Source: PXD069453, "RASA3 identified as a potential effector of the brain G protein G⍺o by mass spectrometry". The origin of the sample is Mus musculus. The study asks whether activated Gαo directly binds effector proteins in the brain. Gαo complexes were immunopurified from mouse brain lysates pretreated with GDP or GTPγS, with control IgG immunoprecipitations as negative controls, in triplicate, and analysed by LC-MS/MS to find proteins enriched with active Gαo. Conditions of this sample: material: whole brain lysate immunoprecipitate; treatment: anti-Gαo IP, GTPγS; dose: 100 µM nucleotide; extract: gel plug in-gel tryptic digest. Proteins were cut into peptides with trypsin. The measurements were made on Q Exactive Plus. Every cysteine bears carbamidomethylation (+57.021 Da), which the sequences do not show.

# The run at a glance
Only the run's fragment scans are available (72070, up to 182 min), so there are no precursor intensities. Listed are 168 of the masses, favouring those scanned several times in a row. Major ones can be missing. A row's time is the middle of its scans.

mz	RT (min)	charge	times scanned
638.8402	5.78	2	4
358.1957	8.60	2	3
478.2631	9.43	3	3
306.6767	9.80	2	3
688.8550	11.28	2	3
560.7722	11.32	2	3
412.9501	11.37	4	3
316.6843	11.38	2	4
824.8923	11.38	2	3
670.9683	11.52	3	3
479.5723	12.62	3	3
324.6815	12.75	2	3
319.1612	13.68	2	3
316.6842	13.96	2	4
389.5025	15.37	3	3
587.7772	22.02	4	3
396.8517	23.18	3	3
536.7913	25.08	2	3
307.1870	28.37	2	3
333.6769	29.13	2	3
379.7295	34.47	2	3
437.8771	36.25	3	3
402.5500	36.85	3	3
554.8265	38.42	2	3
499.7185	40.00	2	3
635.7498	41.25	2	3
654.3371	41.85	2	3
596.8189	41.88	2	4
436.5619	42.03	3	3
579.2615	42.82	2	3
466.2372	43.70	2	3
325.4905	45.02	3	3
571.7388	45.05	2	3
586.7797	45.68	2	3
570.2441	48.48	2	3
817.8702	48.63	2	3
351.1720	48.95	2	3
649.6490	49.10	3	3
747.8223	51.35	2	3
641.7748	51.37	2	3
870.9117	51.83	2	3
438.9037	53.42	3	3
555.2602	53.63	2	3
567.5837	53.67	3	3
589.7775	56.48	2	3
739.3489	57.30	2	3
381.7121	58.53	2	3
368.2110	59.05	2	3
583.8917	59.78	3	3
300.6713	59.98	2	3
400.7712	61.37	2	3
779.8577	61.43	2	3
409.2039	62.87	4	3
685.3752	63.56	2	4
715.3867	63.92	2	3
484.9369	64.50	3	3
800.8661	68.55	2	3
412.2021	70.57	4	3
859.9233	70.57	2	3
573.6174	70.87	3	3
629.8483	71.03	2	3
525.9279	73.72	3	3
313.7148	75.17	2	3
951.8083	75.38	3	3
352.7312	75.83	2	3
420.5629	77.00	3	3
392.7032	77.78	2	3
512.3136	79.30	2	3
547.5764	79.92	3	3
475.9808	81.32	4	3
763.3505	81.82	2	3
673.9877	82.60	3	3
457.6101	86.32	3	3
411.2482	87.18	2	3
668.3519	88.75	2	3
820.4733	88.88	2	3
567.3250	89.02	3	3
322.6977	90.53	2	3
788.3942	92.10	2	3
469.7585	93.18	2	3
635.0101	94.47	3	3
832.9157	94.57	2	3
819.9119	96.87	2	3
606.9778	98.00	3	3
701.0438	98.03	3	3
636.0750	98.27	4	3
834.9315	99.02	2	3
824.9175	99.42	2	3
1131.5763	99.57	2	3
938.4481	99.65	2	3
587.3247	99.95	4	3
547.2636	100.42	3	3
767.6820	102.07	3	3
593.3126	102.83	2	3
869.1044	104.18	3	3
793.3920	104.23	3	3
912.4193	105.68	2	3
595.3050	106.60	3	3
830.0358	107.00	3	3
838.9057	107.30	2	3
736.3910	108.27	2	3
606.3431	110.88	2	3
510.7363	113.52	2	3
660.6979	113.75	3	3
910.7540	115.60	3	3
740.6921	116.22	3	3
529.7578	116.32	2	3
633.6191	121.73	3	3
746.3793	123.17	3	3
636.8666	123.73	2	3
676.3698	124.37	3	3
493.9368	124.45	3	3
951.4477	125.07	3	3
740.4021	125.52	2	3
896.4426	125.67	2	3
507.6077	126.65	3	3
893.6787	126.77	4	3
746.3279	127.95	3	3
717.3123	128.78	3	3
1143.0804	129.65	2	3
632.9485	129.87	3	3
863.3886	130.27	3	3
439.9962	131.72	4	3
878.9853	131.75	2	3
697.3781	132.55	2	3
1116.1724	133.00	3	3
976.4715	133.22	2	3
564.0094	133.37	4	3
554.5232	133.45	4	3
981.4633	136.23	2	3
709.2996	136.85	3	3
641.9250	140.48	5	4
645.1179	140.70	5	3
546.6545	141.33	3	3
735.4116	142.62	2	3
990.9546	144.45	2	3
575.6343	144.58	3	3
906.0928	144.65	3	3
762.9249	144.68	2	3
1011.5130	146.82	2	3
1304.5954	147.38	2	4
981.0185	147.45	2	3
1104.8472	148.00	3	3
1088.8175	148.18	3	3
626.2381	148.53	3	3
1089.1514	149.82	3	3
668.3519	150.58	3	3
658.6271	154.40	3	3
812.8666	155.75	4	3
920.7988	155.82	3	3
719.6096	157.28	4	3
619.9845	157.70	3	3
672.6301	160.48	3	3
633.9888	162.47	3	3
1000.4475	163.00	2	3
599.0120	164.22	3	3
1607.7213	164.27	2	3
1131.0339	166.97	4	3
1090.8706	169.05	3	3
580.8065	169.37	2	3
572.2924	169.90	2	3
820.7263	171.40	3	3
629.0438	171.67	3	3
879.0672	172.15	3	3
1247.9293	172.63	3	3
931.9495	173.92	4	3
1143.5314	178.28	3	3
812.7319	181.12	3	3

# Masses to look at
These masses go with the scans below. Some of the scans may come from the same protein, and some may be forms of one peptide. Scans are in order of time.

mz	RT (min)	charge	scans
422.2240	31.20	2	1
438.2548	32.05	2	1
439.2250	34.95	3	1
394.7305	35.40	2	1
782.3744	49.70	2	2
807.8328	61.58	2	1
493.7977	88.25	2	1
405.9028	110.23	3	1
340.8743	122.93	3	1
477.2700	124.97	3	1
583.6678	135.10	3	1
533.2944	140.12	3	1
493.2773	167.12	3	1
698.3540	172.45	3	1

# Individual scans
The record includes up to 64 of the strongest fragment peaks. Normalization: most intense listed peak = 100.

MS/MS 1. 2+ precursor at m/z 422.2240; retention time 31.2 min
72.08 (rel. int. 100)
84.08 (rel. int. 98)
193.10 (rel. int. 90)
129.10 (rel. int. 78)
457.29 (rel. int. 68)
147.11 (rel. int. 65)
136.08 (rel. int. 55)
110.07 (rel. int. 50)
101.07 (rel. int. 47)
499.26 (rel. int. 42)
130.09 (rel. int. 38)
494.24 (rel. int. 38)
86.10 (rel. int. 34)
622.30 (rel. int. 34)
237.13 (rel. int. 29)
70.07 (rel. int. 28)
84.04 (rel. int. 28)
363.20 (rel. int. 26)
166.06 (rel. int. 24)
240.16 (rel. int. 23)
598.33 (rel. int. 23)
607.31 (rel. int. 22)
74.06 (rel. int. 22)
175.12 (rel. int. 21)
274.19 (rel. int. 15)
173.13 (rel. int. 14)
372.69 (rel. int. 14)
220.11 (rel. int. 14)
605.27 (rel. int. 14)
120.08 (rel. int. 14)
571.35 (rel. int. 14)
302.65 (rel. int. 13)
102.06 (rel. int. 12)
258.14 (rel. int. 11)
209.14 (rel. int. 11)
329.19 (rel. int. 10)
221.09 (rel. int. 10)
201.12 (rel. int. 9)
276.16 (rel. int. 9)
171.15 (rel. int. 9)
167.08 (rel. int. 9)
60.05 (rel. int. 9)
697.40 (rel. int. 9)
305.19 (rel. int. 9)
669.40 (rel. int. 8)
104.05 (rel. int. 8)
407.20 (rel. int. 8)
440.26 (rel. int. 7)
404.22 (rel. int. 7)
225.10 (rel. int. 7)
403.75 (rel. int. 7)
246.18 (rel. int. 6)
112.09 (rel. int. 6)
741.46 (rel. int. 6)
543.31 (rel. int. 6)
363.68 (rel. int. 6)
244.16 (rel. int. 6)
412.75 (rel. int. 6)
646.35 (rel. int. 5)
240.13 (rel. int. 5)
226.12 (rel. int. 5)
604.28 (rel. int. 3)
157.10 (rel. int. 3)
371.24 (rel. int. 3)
Peptide: VHSLMEK
How sure: 99%
From: Regulator of G-protein signaling 8 (Rgs8, Q8BXT1)
Assignments:
- 147.11: y1
- 407.20: y3
- 607.31: y5
- 372.69: y6++
- 237.13: b2
- 129.10: y1-H2O
- 130.09: y1-NH3
- 258.14: y2-H2O
- 363.68: y6-H2O++
- 209.14: a2
- 60.05: imm(S)
- 72.08: imm(V)
- 84.04: imm(E-H2O)
- 84.08: imm(K-NH3)
- 86.10: imm(L/I)
- 102.06: imm(E)
- 104.05: imm(M)
- 110.07: imm(H)

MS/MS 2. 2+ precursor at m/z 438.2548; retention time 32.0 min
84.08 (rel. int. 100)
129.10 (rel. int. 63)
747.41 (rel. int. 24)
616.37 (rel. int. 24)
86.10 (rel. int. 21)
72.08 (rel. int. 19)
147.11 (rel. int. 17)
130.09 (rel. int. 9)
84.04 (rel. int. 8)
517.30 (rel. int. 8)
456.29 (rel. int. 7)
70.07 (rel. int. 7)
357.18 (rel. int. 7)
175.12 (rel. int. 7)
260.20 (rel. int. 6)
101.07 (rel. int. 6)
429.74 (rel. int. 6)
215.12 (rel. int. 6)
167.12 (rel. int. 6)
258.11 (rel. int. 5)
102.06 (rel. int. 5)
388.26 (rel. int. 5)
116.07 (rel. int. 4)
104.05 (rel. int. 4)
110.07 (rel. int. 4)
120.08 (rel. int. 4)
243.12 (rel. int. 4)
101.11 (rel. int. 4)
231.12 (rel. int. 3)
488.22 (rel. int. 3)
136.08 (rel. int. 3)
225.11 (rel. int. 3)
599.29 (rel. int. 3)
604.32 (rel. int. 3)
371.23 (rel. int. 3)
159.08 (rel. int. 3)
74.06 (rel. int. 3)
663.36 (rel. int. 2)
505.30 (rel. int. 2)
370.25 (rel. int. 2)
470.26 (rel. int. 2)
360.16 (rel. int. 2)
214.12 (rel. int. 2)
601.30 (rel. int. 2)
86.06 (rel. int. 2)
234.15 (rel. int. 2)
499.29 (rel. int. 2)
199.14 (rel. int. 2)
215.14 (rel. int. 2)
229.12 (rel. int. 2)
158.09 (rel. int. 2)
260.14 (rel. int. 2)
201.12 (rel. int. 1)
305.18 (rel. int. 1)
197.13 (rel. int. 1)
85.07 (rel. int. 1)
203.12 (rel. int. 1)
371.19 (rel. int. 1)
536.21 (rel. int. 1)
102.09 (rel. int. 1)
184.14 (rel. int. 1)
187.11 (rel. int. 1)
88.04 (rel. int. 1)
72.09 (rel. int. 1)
Peptide: KMVEQLK
How sure: 99%
From: Guanine nucleotide-binding protein G(I)/G(S)/G(O) subunit gamma-3 (Gng3, P63216)
Assignments:
- 147.11: y1
- 260.20: y2
- 388.26: y3
- 517.30: y4
- 616.37: y5
- 747.41: y6
- 260.14: b2
- 129.10: y1-H2O
- 130.09: y1-NH3
- 370.25: y3-H2O
- 371.23: y3-NH3
- 499.29: y4-H2O
- 243.12: b2-NH3
- 599.29: b5-NH3
- 101.11: a1
- 429.74: p-NH3++
- 357.18: int(VEQ)
- 360.16: int(MVE)
- 371.19: int(EQL)
- 470.26: int(VEQL)
- 72.08: imm(V)
- 84.04: imm(E-H2O)
- 84.08: imm(K-NH3)
- 86.10: imm(L/I)
- 101.07: imm(Q)
- 102.06: imm(E)
- 104.05: imm(M)

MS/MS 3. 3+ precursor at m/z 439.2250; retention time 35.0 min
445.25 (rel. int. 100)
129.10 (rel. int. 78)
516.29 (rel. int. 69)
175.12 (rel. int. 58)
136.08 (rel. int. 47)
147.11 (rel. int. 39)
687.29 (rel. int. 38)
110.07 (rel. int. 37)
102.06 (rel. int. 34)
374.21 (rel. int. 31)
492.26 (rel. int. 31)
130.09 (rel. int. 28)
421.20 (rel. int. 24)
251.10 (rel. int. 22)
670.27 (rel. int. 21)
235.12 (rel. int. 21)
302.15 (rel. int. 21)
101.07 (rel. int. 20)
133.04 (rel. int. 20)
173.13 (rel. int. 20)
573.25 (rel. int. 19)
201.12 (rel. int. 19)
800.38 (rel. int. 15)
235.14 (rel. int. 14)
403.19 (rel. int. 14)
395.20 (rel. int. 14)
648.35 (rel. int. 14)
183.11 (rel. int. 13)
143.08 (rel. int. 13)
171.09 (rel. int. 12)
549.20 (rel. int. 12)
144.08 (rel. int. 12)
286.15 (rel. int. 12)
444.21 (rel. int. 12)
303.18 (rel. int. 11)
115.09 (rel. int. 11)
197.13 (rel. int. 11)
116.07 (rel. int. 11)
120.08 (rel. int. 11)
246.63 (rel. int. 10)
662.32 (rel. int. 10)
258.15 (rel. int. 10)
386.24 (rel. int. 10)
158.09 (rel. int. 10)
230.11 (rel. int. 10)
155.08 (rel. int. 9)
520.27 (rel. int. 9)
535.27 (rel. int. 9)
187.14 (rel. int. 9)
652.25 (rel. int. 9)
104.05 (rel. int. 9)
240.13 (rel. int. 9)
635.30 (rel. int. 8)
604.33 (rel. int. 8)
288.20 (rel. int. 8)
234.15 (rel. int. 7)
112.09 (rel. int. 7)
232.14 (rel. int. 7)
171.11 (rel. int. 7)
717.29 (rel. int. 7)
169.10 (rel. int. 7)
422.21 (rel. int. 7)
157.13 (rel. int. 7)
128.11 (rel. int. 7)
Peptide: KEDAENLAAAQR
How sure: 99%
From: Brefeldin A-inhibited guanine nucleotide-exchange protein 1 (Arfgef1, G3X9K3)
Assignments:
- 175.12: y1
- 303.18: y2
- 374.21: y3
- 445.25: y4
- 516.29: y5
- 258.15: b2
- 444.21: b4
- 573.25: b5
- 687.29: b6
- 800.38: b7
- 158.09: y1-NH3
- 286.15: y2-NH3
- 240.13: b2-H2O
- 670.27: b6-NH3
- 101.07: imm(Q)
- 102.06: imm(E)
- 112.09: imm(R-NH3)

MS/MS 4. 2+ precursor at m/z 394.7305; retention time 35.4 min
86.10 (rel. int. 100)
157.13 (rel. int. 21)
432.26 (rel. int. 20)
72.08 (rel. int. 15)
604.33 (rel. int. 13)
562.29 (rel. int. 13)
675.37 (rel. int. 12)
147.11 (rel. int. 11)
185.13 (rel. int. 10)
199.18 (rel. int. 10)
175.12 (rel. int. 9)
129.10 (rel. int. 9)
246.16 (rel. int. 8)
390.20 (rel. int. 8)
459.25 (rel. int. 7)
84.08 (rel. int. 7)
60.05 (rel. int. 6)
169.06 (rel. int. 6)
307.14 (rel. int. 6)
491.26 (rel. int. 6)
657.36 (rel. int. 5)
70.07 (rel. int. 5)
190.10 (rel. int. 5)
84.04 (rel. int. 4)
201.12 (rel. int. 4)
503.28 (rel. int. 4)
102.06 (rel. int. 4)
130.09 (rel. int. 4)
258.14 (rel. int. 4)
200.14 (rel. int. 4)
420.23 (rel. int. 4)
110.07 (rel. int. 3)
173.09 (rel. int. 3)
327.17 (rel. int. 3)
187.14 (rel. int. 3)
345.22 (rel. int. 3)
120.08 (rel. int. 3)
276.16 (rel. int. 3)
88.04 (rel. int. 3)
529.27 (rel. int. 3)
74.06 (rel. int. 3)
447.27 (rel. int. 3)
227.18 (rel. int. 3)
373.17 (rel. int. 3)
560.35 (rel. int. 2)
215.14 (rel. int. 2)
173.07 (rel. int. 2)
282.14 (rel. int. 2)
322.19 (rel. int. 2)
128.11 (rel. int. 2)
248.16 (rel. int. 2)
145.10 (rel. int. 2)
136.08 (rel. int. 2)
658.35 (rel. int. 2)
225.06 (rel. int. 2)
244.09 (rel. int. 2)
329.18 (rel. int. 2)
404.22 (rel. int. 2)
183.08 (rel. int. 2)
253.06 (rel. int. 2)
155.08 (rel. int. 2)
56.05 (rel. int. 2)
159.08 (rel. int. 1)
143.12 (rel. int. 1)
Peptide: LATLNEK
How sure: 98%
From: Protein BRICK1 (Brk1, Q91VR8)
Assignments:
- 147.11: y1
- 276.16: y2
- 390.20: y3
- 503.28: y4
- 604.33: y5
- 675.37: y6
- 185.13: b2
- 129.10: y1-H2O
- 130.09: y1-NH3
- 258.14: y2-H2O
- 373.17: y3-NH3
- 657.36: y6-H2O
- 329.18: y6-H2O++
- 157.13: a2
- 145.10: int(AT-CO)
- 155.08: int(AT-H2O)
- 173.09: int(AT)
- 187.14: int(TL-CO)
- 215.14: int(TL)
- 244.09: int(NE)
- 74.06: imm(T)
- 84.04: imm(E-H2O)
- 84.08: imm(K-NH3)
- 86.10: imm(L/I)
- 102.06: imm(E)

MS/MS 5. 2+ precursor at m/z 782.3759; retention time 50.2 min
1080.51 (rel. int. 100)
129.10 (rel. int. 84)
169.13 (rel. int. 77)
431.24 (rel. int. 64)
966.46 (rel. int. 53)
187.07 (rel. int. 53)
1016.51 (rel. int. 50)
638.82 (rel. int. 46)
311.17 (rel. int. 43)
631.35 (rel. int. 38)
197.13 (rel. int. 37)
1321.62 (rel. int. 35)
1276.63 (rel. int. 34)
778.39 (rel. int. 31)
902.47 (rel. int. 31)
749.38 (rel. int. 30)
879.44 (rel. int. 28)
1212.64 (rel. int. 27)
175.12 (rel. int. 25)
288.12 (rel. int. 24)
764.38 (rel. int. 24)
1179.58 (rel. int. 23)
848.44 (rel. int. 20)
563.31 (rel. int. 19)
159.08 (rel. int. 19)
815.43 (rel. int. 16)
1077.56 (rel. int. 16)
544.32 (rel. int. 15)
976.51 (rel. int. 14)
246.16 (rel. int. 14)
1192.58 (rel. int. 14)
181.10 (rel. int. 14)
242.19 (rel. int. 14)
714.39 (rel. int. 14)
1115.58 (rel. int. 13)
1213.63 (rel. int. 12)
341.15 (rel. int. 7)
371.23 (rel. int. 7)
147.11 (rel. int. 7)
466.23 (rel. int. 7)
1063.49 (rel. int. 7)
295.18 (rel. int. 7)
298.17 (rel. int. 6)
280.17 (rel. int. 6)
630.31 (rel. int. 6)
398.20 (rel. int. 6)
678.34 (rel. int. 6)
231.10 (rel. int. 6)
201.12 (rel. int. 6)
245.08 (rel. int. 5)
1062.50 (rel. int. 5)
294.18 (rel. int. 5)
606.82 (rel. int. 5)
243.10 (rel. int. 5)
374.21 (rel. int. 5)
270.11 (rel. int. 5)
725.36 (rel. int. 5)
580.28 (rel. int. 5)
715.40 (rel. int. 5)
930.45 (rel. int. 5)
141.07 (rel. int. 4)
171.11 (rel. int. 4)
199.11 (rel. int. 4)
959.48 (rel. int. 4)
Peptide: GETPVNSTM(+15.99)SIGQAR
How sure: 99%
From: Guanine nucleotide-binding protein G(I)/G(S)/G(O) subunit gamma-3 (Gng3, P63216)
Assignments:
- 175.12: y1
- 246.16: y2
- 374.21: y3
- 431.24: y4
- 544.32: y5
- 631.35: y6
- 778.39: y7
- 879.44: y8
- 966.46: y9
- 1080.51: y10
- 1179.58: y11
- 1276.63: y12
- 638.82: y12++
- 187.07: b2
- 288.12: b3
- 714.39: y7-CH4SO
- 815.43: y8-CH4SO
- 902.47: y9-CH4SO
- 1016.51: y10-CH4SO
- 1062.50: y10-H2O
- 1063.49: y10-NH3
- 1115.58: y11-CH4SO
- 606.82: y12-CH4SO++
- 630.31: y12-NH3++
- 270.11: b3-H2O
- 466.23: b5-H2O
- 159.08: a2
- 169.13: int(PV-CO)
- 171.11: int(IG)
- 181.10: int(TP-H2O)
- 197.13: int(PV)
- 199.11: int(TP)
- 201.12: int(SI)
- 231.10: int(ET)
- 280.17: int(TPV-H2O)
- 298.17: int(TPV)
- 311.17: int(PVN)
- 398.20: int(PVNS)

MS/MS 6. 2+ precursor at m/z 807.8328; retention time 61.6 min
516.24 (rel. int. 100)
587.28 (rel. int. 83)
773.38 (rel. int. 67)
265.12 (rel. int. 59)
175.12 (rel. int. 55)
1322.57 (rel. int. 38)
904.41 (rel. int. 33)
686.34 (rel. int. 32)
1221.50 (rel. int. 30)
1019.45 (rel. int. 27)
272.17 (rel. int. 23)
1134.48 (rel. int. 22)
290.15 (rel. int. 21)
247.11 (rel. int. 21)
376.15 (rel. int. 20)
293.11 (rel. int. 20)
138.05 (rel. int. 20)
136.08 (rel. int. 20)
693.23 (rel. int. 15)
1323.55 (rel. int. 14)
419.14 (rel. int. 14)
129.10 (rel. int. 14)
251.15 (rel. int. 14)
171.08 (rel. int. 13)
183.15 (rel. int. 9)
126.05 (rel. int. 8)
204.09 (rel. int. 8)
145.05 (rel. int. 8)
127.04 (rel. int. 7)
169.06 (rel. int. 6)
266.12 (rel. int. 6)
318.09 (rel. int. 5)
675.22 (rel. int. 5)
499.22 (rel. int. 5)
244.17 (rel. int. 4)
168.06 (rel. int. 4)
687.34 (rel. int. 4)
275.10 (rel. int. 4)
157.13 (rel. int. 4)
Peptide: EYTSDDMSVAPEDR
How sure: 99%
From: Brefeldin A-inhibited guanine nucleotide-exchange protein 1 (Arfgef1, G3X9K3)
Assignments:
- 175.12: y1
- 290.15: y2
- 516.24: y4
- 587.28: y5
- 686.34: y6
- 773.38: y7
- 904.41: y8
- 1019.45: y9
- 1134.48: y10
- 1221.50: y11
- 1322.57: y12
- 293.11: b2
- 499.22: y4-NH3
- 275.10: b2-H2O
- 376.15: b3-H2O
- 693.23: b6-H2O
- 265.12: a2
- 318.09: int(SDD)
- 419.14: int(TSDD)
- 136.08: imm(Y)

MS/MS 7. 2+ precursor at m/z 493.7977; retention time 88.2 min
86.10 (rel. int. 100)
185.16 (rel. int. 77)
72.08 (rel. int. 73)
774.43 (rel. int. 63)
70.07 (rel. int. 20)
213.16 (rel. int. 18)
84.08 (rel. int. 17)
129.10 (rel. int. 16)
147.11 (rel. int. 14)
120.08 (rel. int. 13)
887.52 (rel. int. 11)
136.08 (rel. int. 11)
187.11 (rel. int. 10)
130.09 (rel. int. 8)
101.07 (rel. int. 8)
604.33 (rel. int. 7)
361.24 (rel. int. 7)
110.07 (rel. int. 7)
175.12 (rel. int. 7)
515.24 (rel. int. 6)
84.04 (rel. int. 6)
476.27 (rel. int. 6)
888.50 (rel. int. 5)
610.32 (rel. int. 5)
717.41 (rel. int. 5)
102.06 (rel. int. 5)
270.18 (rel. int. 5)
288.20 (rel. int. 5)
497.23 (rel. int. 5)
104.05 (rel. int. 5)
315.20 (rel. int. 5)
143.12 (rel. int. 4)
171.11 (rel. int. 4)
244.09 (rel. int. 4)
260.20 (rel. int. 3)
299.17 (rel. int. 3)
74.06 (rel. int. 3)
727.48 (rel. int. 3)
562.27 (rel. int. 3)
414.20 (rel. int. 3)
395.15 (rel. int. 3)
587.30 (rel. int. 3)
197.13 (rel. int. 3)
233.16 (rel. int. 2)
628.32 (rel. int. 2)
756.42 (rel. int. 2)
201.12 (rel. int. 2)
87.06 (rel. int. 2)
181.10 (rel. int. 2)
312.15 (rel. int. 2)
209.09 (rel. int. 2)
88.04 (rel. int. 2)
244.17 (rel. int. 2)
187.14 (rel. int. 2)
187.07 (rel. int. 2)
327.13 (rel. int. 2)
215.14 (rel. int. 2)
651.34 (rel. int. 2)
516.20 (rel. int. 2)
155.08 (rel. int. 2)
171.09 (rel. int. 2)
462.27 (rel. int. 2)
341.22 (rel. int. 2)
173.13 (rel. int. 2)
Peptide: VLGLQDTIK
How sure: 99%
From: Paralemmin-1 (Palm, Q9Z0P4)
Assignments:
- 147.11: y1
- 260.20: y2
- 361.24: y3
- 476.27: y4
- 604.33: y5
- 717.41: y6
- 774.43: y7
- 887.52: y8
- 213.16: b2
- 270.18: b3
- 129.10: y1-H2O
- 130.09: y1-NH3
- 587.30: y5-NH3
- 756.42: y7-H2O
- 185.16: a2
- 143.12: int(LG-CO)
- 171.11: int(LG)
- 187.14: int(TI-CO)
- 197.13: int(TI-H2O)
- 215.14: int(TI)
- 244.09: int(QD)
- 299.17: int(GLQ)
- 414.20: int(GLQD)
- 72.08: imm(V)
- 74.06: imm(T)
- 84.04: imm(Q-NH3)
- 84.08: imm(K-NH3)
- 86.10: imm(L/I)
- 88.04: imm(D)
- 101.07: imm(Q)

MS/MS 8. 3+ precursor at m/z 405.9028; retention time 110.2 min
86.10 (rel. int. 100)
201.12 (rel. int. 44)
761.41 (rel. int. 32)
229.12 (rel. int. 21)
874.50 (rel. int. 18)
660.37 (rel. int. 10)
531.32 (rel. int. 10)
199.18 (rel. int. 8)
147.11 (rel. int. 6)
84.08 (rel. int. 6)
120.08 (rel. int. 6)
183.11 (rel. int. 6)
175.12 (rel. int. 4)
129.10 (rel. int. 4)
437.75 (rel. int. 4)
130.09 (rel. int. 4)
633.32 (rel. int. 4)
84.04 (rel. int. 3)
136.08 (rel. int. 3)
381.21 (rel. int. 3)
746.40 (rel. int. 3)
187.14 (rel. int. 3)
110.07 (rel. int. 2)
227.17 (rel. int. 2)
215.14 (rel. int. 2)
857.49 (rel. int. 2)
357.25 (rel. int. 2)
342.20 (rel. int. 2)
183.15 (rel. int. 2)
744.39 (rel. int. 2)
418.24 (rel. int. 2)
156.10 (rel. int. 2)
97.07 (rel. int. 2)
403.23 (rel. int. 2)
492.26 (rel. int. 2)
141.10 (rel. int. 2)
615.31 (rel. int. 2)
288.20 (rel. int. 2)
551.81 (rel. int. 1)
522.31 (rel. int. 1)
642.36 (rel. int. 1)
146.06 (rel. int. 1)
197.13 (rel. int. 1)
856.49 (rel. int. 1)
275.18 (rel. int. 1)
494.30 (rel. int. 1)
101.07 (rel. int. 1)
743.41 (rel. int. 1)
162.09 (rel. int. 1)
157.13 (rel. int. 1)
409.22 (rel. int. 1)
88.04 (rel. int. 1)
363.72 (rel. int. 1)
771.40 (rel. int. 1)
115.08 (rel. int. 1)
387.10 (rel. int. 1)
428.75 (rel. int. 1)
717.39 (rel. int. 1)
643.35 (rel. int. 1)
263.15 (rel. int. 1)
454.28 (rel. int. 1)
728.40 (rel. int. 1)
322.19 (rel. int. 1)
Peptide: IDILTELRDK
How sure: 99%
From: Kinesin-like protein KIF2A (Kif2a, P28740)
Assignments:
- 147.11: y1
- 418.24: y3
- 531.32: y4
- 660.37: y5
- 761.41: y6
- 381.21: y6++
- 874.50: y7
- 437.75: y7++
- 551.81: y9++
- 229.12: b2
- 342.20: b3
- 129.10: y1-H2O
- 130.09: y1-NH3
- 642.36: y5-H2O
- 743.41: y6-H2O
- 744.39: y6-NH3
- 856.49: y7-H2O
- 428.75: y7-H2O++
- 201.12: a2
- 187.14: int(LT-CO)
- 197.13: int(LT-H2O)
- 199.18: int(IL-CO)
- 215.14: int(LT)
- 227.17: int(IL)
- 84.04: imm(E-H2O)
- 84.08: imm(K-NH3)
- 86.10: imm(L/I)
- 88.04: imm(D)

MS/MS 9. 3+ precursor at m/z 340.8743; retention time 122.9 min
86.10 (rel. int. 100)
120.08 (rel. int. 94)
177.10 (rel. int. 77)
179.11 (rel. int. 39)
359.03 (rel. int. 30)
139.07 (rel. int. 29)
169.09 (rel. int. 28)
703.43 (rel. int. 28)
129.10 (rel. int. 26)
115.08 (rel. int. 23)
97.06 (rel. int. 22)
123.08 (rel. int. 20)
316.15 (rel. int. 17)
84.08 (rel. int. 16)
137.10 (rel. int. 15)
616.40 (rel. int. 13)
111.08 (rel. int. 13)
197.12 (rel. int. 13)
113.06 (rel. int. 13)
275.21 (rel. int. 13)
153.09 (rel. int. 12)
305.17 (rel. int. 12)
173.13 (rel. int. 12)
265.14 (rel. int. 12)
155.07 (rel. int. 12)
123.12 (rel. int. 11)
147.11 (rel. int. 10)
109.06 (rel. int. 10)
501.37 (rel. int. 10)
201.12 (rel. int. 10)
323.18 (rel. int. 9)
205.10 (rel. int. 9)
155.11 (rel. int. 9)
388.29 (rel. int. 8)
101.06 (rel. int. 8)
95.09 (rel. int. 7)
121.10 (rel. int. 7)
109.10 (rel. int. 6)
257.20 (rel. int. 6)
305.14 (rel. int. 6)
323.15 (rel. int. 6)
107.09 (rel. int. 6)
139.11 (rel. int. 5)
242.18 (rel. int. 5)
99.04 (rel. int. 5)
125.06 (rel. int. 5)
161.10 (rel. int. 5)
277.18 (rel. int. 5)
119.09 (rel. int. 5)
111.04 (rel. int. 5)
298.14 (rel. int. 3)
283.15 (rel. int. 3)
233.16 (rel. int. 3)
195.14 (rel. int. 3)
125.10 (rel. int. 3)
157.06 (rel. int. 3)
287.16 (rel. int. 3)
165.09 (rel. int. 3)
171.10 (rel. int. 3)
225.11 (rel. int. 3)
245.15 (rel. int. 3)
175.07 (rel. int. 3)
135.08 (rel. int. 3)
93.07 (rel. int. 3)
Peptide: GFLSDLLKK
How sure: 99%
From: Calretinin (Calb2, Q08331)
Assignments:
- 147.11: y1
- 275.21: y2
- 388.29: y3
- 501.37: y4
- 616.40: y5
- 703.43: y6
- 205.10: b2
- 129.10: y1-H2O
- 257.20: y2-H2O
- 177.10: a2
- 173.13: int(LS-CO)
- 201.12: int(LS)
- 242.18: int(LK)
- 298.14: int(LSD-H2O)
- 316.15: int(LSD)
- 84.08: imm(K-NH3)
- 86.10: imm(L/I)
- 120.08: imm(F)

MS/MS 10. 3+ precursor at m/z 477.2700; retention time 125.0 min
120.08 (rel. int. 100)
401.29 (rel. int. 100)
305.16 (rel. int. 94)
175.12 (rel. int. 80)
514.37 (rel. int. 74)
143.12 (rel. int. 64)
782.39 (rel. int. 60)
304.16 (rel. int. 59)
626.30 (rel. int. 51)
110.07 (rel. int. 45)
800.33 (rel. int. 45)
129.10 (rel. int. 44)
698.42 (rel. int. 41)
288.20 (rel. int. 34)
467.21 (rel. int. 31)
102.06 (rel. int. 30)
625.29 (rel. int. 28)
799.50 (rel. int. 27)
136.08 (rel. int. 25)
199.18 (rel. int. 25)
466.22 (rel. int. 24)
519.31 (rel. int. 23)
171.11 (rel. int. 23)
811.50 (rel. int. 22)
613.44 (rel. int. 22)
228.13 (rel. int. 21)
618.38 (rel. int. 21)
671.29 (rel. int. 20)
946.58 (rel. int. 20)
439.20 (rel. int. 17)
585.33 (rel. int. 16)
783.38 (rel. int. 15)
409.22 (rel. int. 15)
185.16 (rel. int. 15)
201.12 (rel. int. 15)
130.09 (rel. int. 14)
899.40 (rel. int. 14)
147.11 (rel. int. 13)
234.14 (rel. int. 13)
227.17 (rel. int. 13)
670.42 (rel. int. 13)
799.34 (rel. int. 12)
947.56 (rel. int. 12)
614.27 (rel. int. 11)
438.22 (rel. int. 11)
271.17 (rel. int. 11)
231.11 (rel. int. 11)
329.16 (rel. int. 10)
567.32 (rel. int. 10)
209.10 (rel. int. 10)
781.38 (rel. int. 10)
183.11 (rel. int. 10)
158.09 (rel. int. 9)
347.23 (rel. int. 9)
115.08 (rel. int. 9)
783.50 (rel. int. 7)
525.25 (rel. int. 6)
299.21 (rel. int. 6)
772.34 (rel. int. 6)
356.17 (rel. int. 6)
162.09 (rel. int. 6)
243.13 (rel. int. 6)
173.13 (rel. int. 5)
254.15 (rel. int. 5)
Peptide: QFAHFGEVILIR
How sure: 99%
From: Synaptojanin-1 (Synj1, Q8CHC4)
Assignments:
- 175.12: y1
- 288.20: y2
- 401.29: y3
- 514.37: y4
- 613.44: y5
- 799.50: y7
- 946.58: y8
- 158.09: y1-NH3
- 271.17: y2-NH3
- 329.16: b3-H2O
- 466.22: b4-H2O
- 467.21: b4-NH3
- 614.27: b5-NH3
- 671.29: b6-NH3
- 800.33: b7-NH3
- 899.40: b8-NH3
- 199.18: int(IL-CO)
- 209.10: int(AH)
- 227.17: int(IL)
- 356.17: int(FAH)
- 102.06: imm(E)
- 110.07: imm(H)
- 120.08: imm(F)

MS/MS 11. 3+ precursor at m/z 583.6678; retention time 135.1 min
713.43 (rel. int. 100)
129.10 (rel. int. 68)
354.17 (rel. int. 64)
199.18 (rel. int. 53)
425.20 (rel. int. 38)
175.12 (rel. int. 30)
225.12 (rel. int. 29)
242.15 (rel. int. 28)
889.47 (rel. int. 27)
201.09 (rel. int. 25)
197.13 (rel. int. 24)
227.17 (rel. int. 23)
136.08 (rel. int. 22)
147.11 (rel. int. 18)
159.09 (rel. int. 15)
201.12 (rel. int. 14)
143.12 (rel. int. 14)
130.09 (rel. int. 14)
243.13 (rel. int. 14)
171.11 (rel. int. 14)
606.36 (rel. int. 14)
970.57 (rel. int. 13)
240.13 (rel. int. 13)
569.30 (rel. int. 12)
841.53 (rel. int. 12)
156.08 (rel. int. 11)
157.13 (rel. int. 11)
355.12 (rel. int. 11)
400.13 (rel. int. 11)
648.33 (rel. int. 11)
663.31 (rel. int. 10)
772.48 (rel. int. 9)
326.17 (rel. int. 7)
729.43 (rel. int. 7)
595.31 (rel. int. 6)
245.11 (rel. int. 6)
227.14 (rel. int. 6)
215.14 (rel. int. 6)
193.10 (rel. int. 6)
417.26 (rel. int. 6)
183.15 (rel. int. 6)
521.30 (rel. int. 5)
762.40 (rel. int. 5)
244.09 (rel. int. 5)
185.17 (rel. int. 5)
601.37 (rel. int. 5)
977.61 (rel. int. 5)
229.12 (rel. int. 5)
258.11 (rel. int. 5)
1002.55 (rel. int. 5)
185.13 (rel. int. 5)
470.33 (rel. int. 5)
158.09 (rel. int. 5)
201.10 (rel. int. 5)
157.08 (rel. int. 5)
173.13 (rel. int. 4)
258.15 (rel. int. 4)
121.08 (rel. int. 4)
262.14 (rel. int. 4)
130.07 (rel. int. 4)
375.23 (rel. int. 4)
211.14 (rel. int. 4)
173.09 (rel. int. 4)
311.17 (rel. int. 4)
Peptide: (-17.03)-QLEALGLAEKPQLVTR
How sure: 99%
From: Synaptojanin-1 (Synj1, Q8CHC4)
Assignments:
- 175.12: y1
- 713.43: y6
- 841.53: y7
- 970.57: y8
- 521.30: y9++
- 606.36: y11++
- 225.12: b2
- 354.17: b3
- 425.20: b4
- 595.31: b6
- 158.09: y1-NH3
- 762.40: b8-NH3
- 197.13: a2
- 326.17: a3
- 242.15: int(ALG)

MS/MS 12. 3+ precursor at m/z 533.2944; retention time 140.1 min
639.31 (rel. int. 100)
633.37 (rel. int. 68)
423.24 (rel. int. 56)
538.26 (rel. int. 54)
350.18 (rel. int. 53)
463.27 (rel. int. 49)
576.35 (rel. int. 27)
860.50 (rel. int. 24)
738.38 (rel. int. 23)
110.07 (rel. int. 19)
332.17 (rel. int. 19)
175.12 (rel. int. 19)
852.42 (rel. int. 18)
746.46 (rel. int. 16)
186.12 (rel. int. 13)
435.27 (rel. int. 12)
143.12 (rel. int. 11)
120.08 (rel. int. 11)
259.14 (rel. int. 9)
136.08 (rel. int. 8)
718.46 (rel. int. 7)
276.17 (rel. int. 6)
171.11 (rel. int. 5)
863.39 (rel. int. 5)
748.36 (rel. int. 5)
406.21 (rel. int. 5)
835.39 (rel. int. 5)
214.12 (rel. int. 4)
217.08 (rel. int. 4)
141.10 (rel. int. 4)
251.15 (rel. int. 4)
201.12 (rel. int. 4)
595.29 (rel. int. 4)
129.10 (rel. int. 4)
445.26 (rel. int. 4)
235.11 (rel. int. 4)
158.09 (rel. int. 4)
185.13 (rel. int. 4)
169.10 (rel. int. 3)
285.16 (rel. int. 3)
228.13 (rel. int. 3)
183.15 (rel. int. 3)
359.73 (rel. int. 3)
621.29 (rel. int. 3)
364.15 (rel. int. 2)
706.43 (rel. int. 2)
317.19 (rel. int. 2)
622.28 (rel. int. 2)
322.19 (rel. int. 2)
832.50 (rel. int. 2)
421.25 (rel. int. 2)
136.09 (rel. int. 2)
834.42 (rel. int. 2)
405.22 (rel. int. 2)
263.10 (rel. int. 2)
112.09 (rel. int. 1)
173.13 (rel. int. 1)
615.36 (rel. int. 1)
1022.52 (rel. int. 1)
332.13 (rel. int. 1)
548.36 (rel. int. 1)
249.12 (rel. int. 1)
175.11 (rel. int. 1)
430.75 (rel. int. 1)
Peptide: SLRYLINSYNNLK
How sure: 75%
Assignments:
- 738.38: y6
- 852.42: y7
- 201.12: b2
- 633.37: b5
- 317.19: b5++
- 746.46: b6
- 860.50: b7
- 430.75: b7++
- 129.10: y1-H2O
- 834.42: y7-H2O
- 835.39: y7-NH3
- 615.36: b5-H2O
- 173.13: a2
- 718.46: a6
- 832.50: a7
- 112.09: imm(R-NH3)
- 136.08: imm(Y)

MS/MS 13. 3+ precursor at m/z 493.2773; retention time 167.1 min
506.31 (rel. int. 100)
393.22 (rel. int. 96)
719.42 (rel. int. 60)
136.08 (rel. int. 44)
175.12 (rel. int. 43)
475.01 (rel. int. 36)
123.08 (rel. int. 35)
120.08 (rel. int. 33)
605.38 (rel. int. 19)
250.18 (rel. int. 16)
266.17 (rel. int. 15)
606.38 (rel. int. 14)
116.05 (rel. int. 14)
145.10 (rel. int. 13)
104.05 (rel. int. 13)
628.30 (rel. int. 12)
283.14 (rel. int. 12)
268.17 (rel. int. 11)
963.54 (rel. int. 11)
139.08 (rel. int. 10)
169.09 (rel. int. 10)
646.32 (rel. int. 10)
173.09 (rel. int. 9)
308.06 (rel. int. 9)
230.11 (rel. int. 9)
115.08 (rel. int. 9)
Peptide: ATLTQMLNVIFAR
How sure: 99%
From: Brefeldin A-inhibited guanine nucleotide-exchange protein 1 (Arfgef1, G3X9K3)
Assignments:
- 175.12: y1
- 393.22: y3
- 506.31: y4
- 605.38: y5
- 719.42: y6
- 963.54: y8
- 173.09: b2
- 646.32: b6
- 268.17: b3-H2O
- 628.30: b6-H2O
- 145.10: a2
- 230.11: int(TQ)
- 104.05: imm(M)
- 120.08: imm(F)

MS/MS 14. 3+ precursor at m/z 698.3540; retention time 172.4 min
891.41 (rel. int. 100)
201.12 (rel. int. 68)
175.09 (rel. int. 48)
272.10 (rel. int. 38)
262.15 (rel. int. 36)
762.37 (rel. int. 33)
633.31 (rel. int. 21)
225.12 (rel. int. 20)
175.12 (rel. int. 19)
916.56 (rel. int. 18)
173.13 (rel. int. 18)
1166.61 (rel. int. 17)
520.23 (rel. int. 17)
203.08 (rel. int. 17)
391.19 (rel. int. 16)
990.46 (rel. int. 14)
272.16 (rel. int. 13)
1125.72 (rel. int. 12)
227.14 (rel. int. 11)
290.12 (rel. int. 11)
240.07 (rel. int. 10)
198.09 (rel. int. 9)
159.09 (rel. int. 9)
Peptide: AMSIASILTNTVEELEESR
How sure: 99%
From: Sodium channel protein type 1 subunit alpha (Scn1a, A2APX8)
Assignments:
- 175.12: y1
- 262.15: y2
- 391.19: y3
- 520.23: y4
- 633.31: y5
- 762.37: y6
- 891.41: y7
- 990.46: y8
- 203.08: b2
- 290.12: b3
- 272.10: b3-H2O
- 175.09: a2
- 173.13: int(SI-CO)
- 201.12: int(SI)
- 272.16: int(SIA)

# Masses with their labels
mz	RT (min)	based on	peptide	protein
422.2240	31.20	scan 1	VHSLMEK	Rgs8
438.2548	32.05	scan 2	KMVEQLK	Gng3
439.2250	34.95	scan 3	KEDAENLAAAQR	Arfgef1
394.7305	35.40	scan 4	LATLNEK	Brk1
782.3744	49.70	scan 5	GETPVNSTM(+15.99)SIGQAR	Gng3
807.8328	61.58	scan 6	EYTSDDMSVAPEDR	Arfgef1
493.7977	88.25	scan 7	VLGLQDTIK	Palm
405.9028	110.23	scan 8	IDILTELRDK	Kif2a
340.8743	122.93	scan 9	GFLSDLLKK	Calb2
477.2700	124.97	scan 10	QFAHFGEVILIR	Synj1
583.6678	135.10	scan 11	(-17.03)-QLEALGLAEKPQLVTR	Synj1
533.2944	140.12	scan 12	SLRYLINSYNNLK (uncertain)	-
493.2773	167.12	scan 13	ATLTQMLNVIFAR	Arfgef1
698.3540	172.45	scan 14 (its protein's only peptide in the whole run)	AMSIASILTNTVEELEESR	Scn1a (rests on one peptide)

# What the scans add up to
- Scans 2 and 5: 2 peptides of Guanine nucleotide-binding protein G(I)/G(S)/G(O) subunit gamma-3 (Gng3, P63216). These scans cover residues 3-24 of its 75 residues.
- Scans 3, 6 and 13: 3 peptides of Brefeldin A-inhibited guanine nucleotide-exchange protein 1 (Arfgef1, G3X9K3). These scans cover residues 196-208, 1360-1373 and 1640-1651 of its 1846 residues.
- Scans 10 and 11: 2 peptides of Synaptojanin-1 (Synj1, Q8CHC4). These scans cover residues 405-420 and 921-932 of its 1574 residues.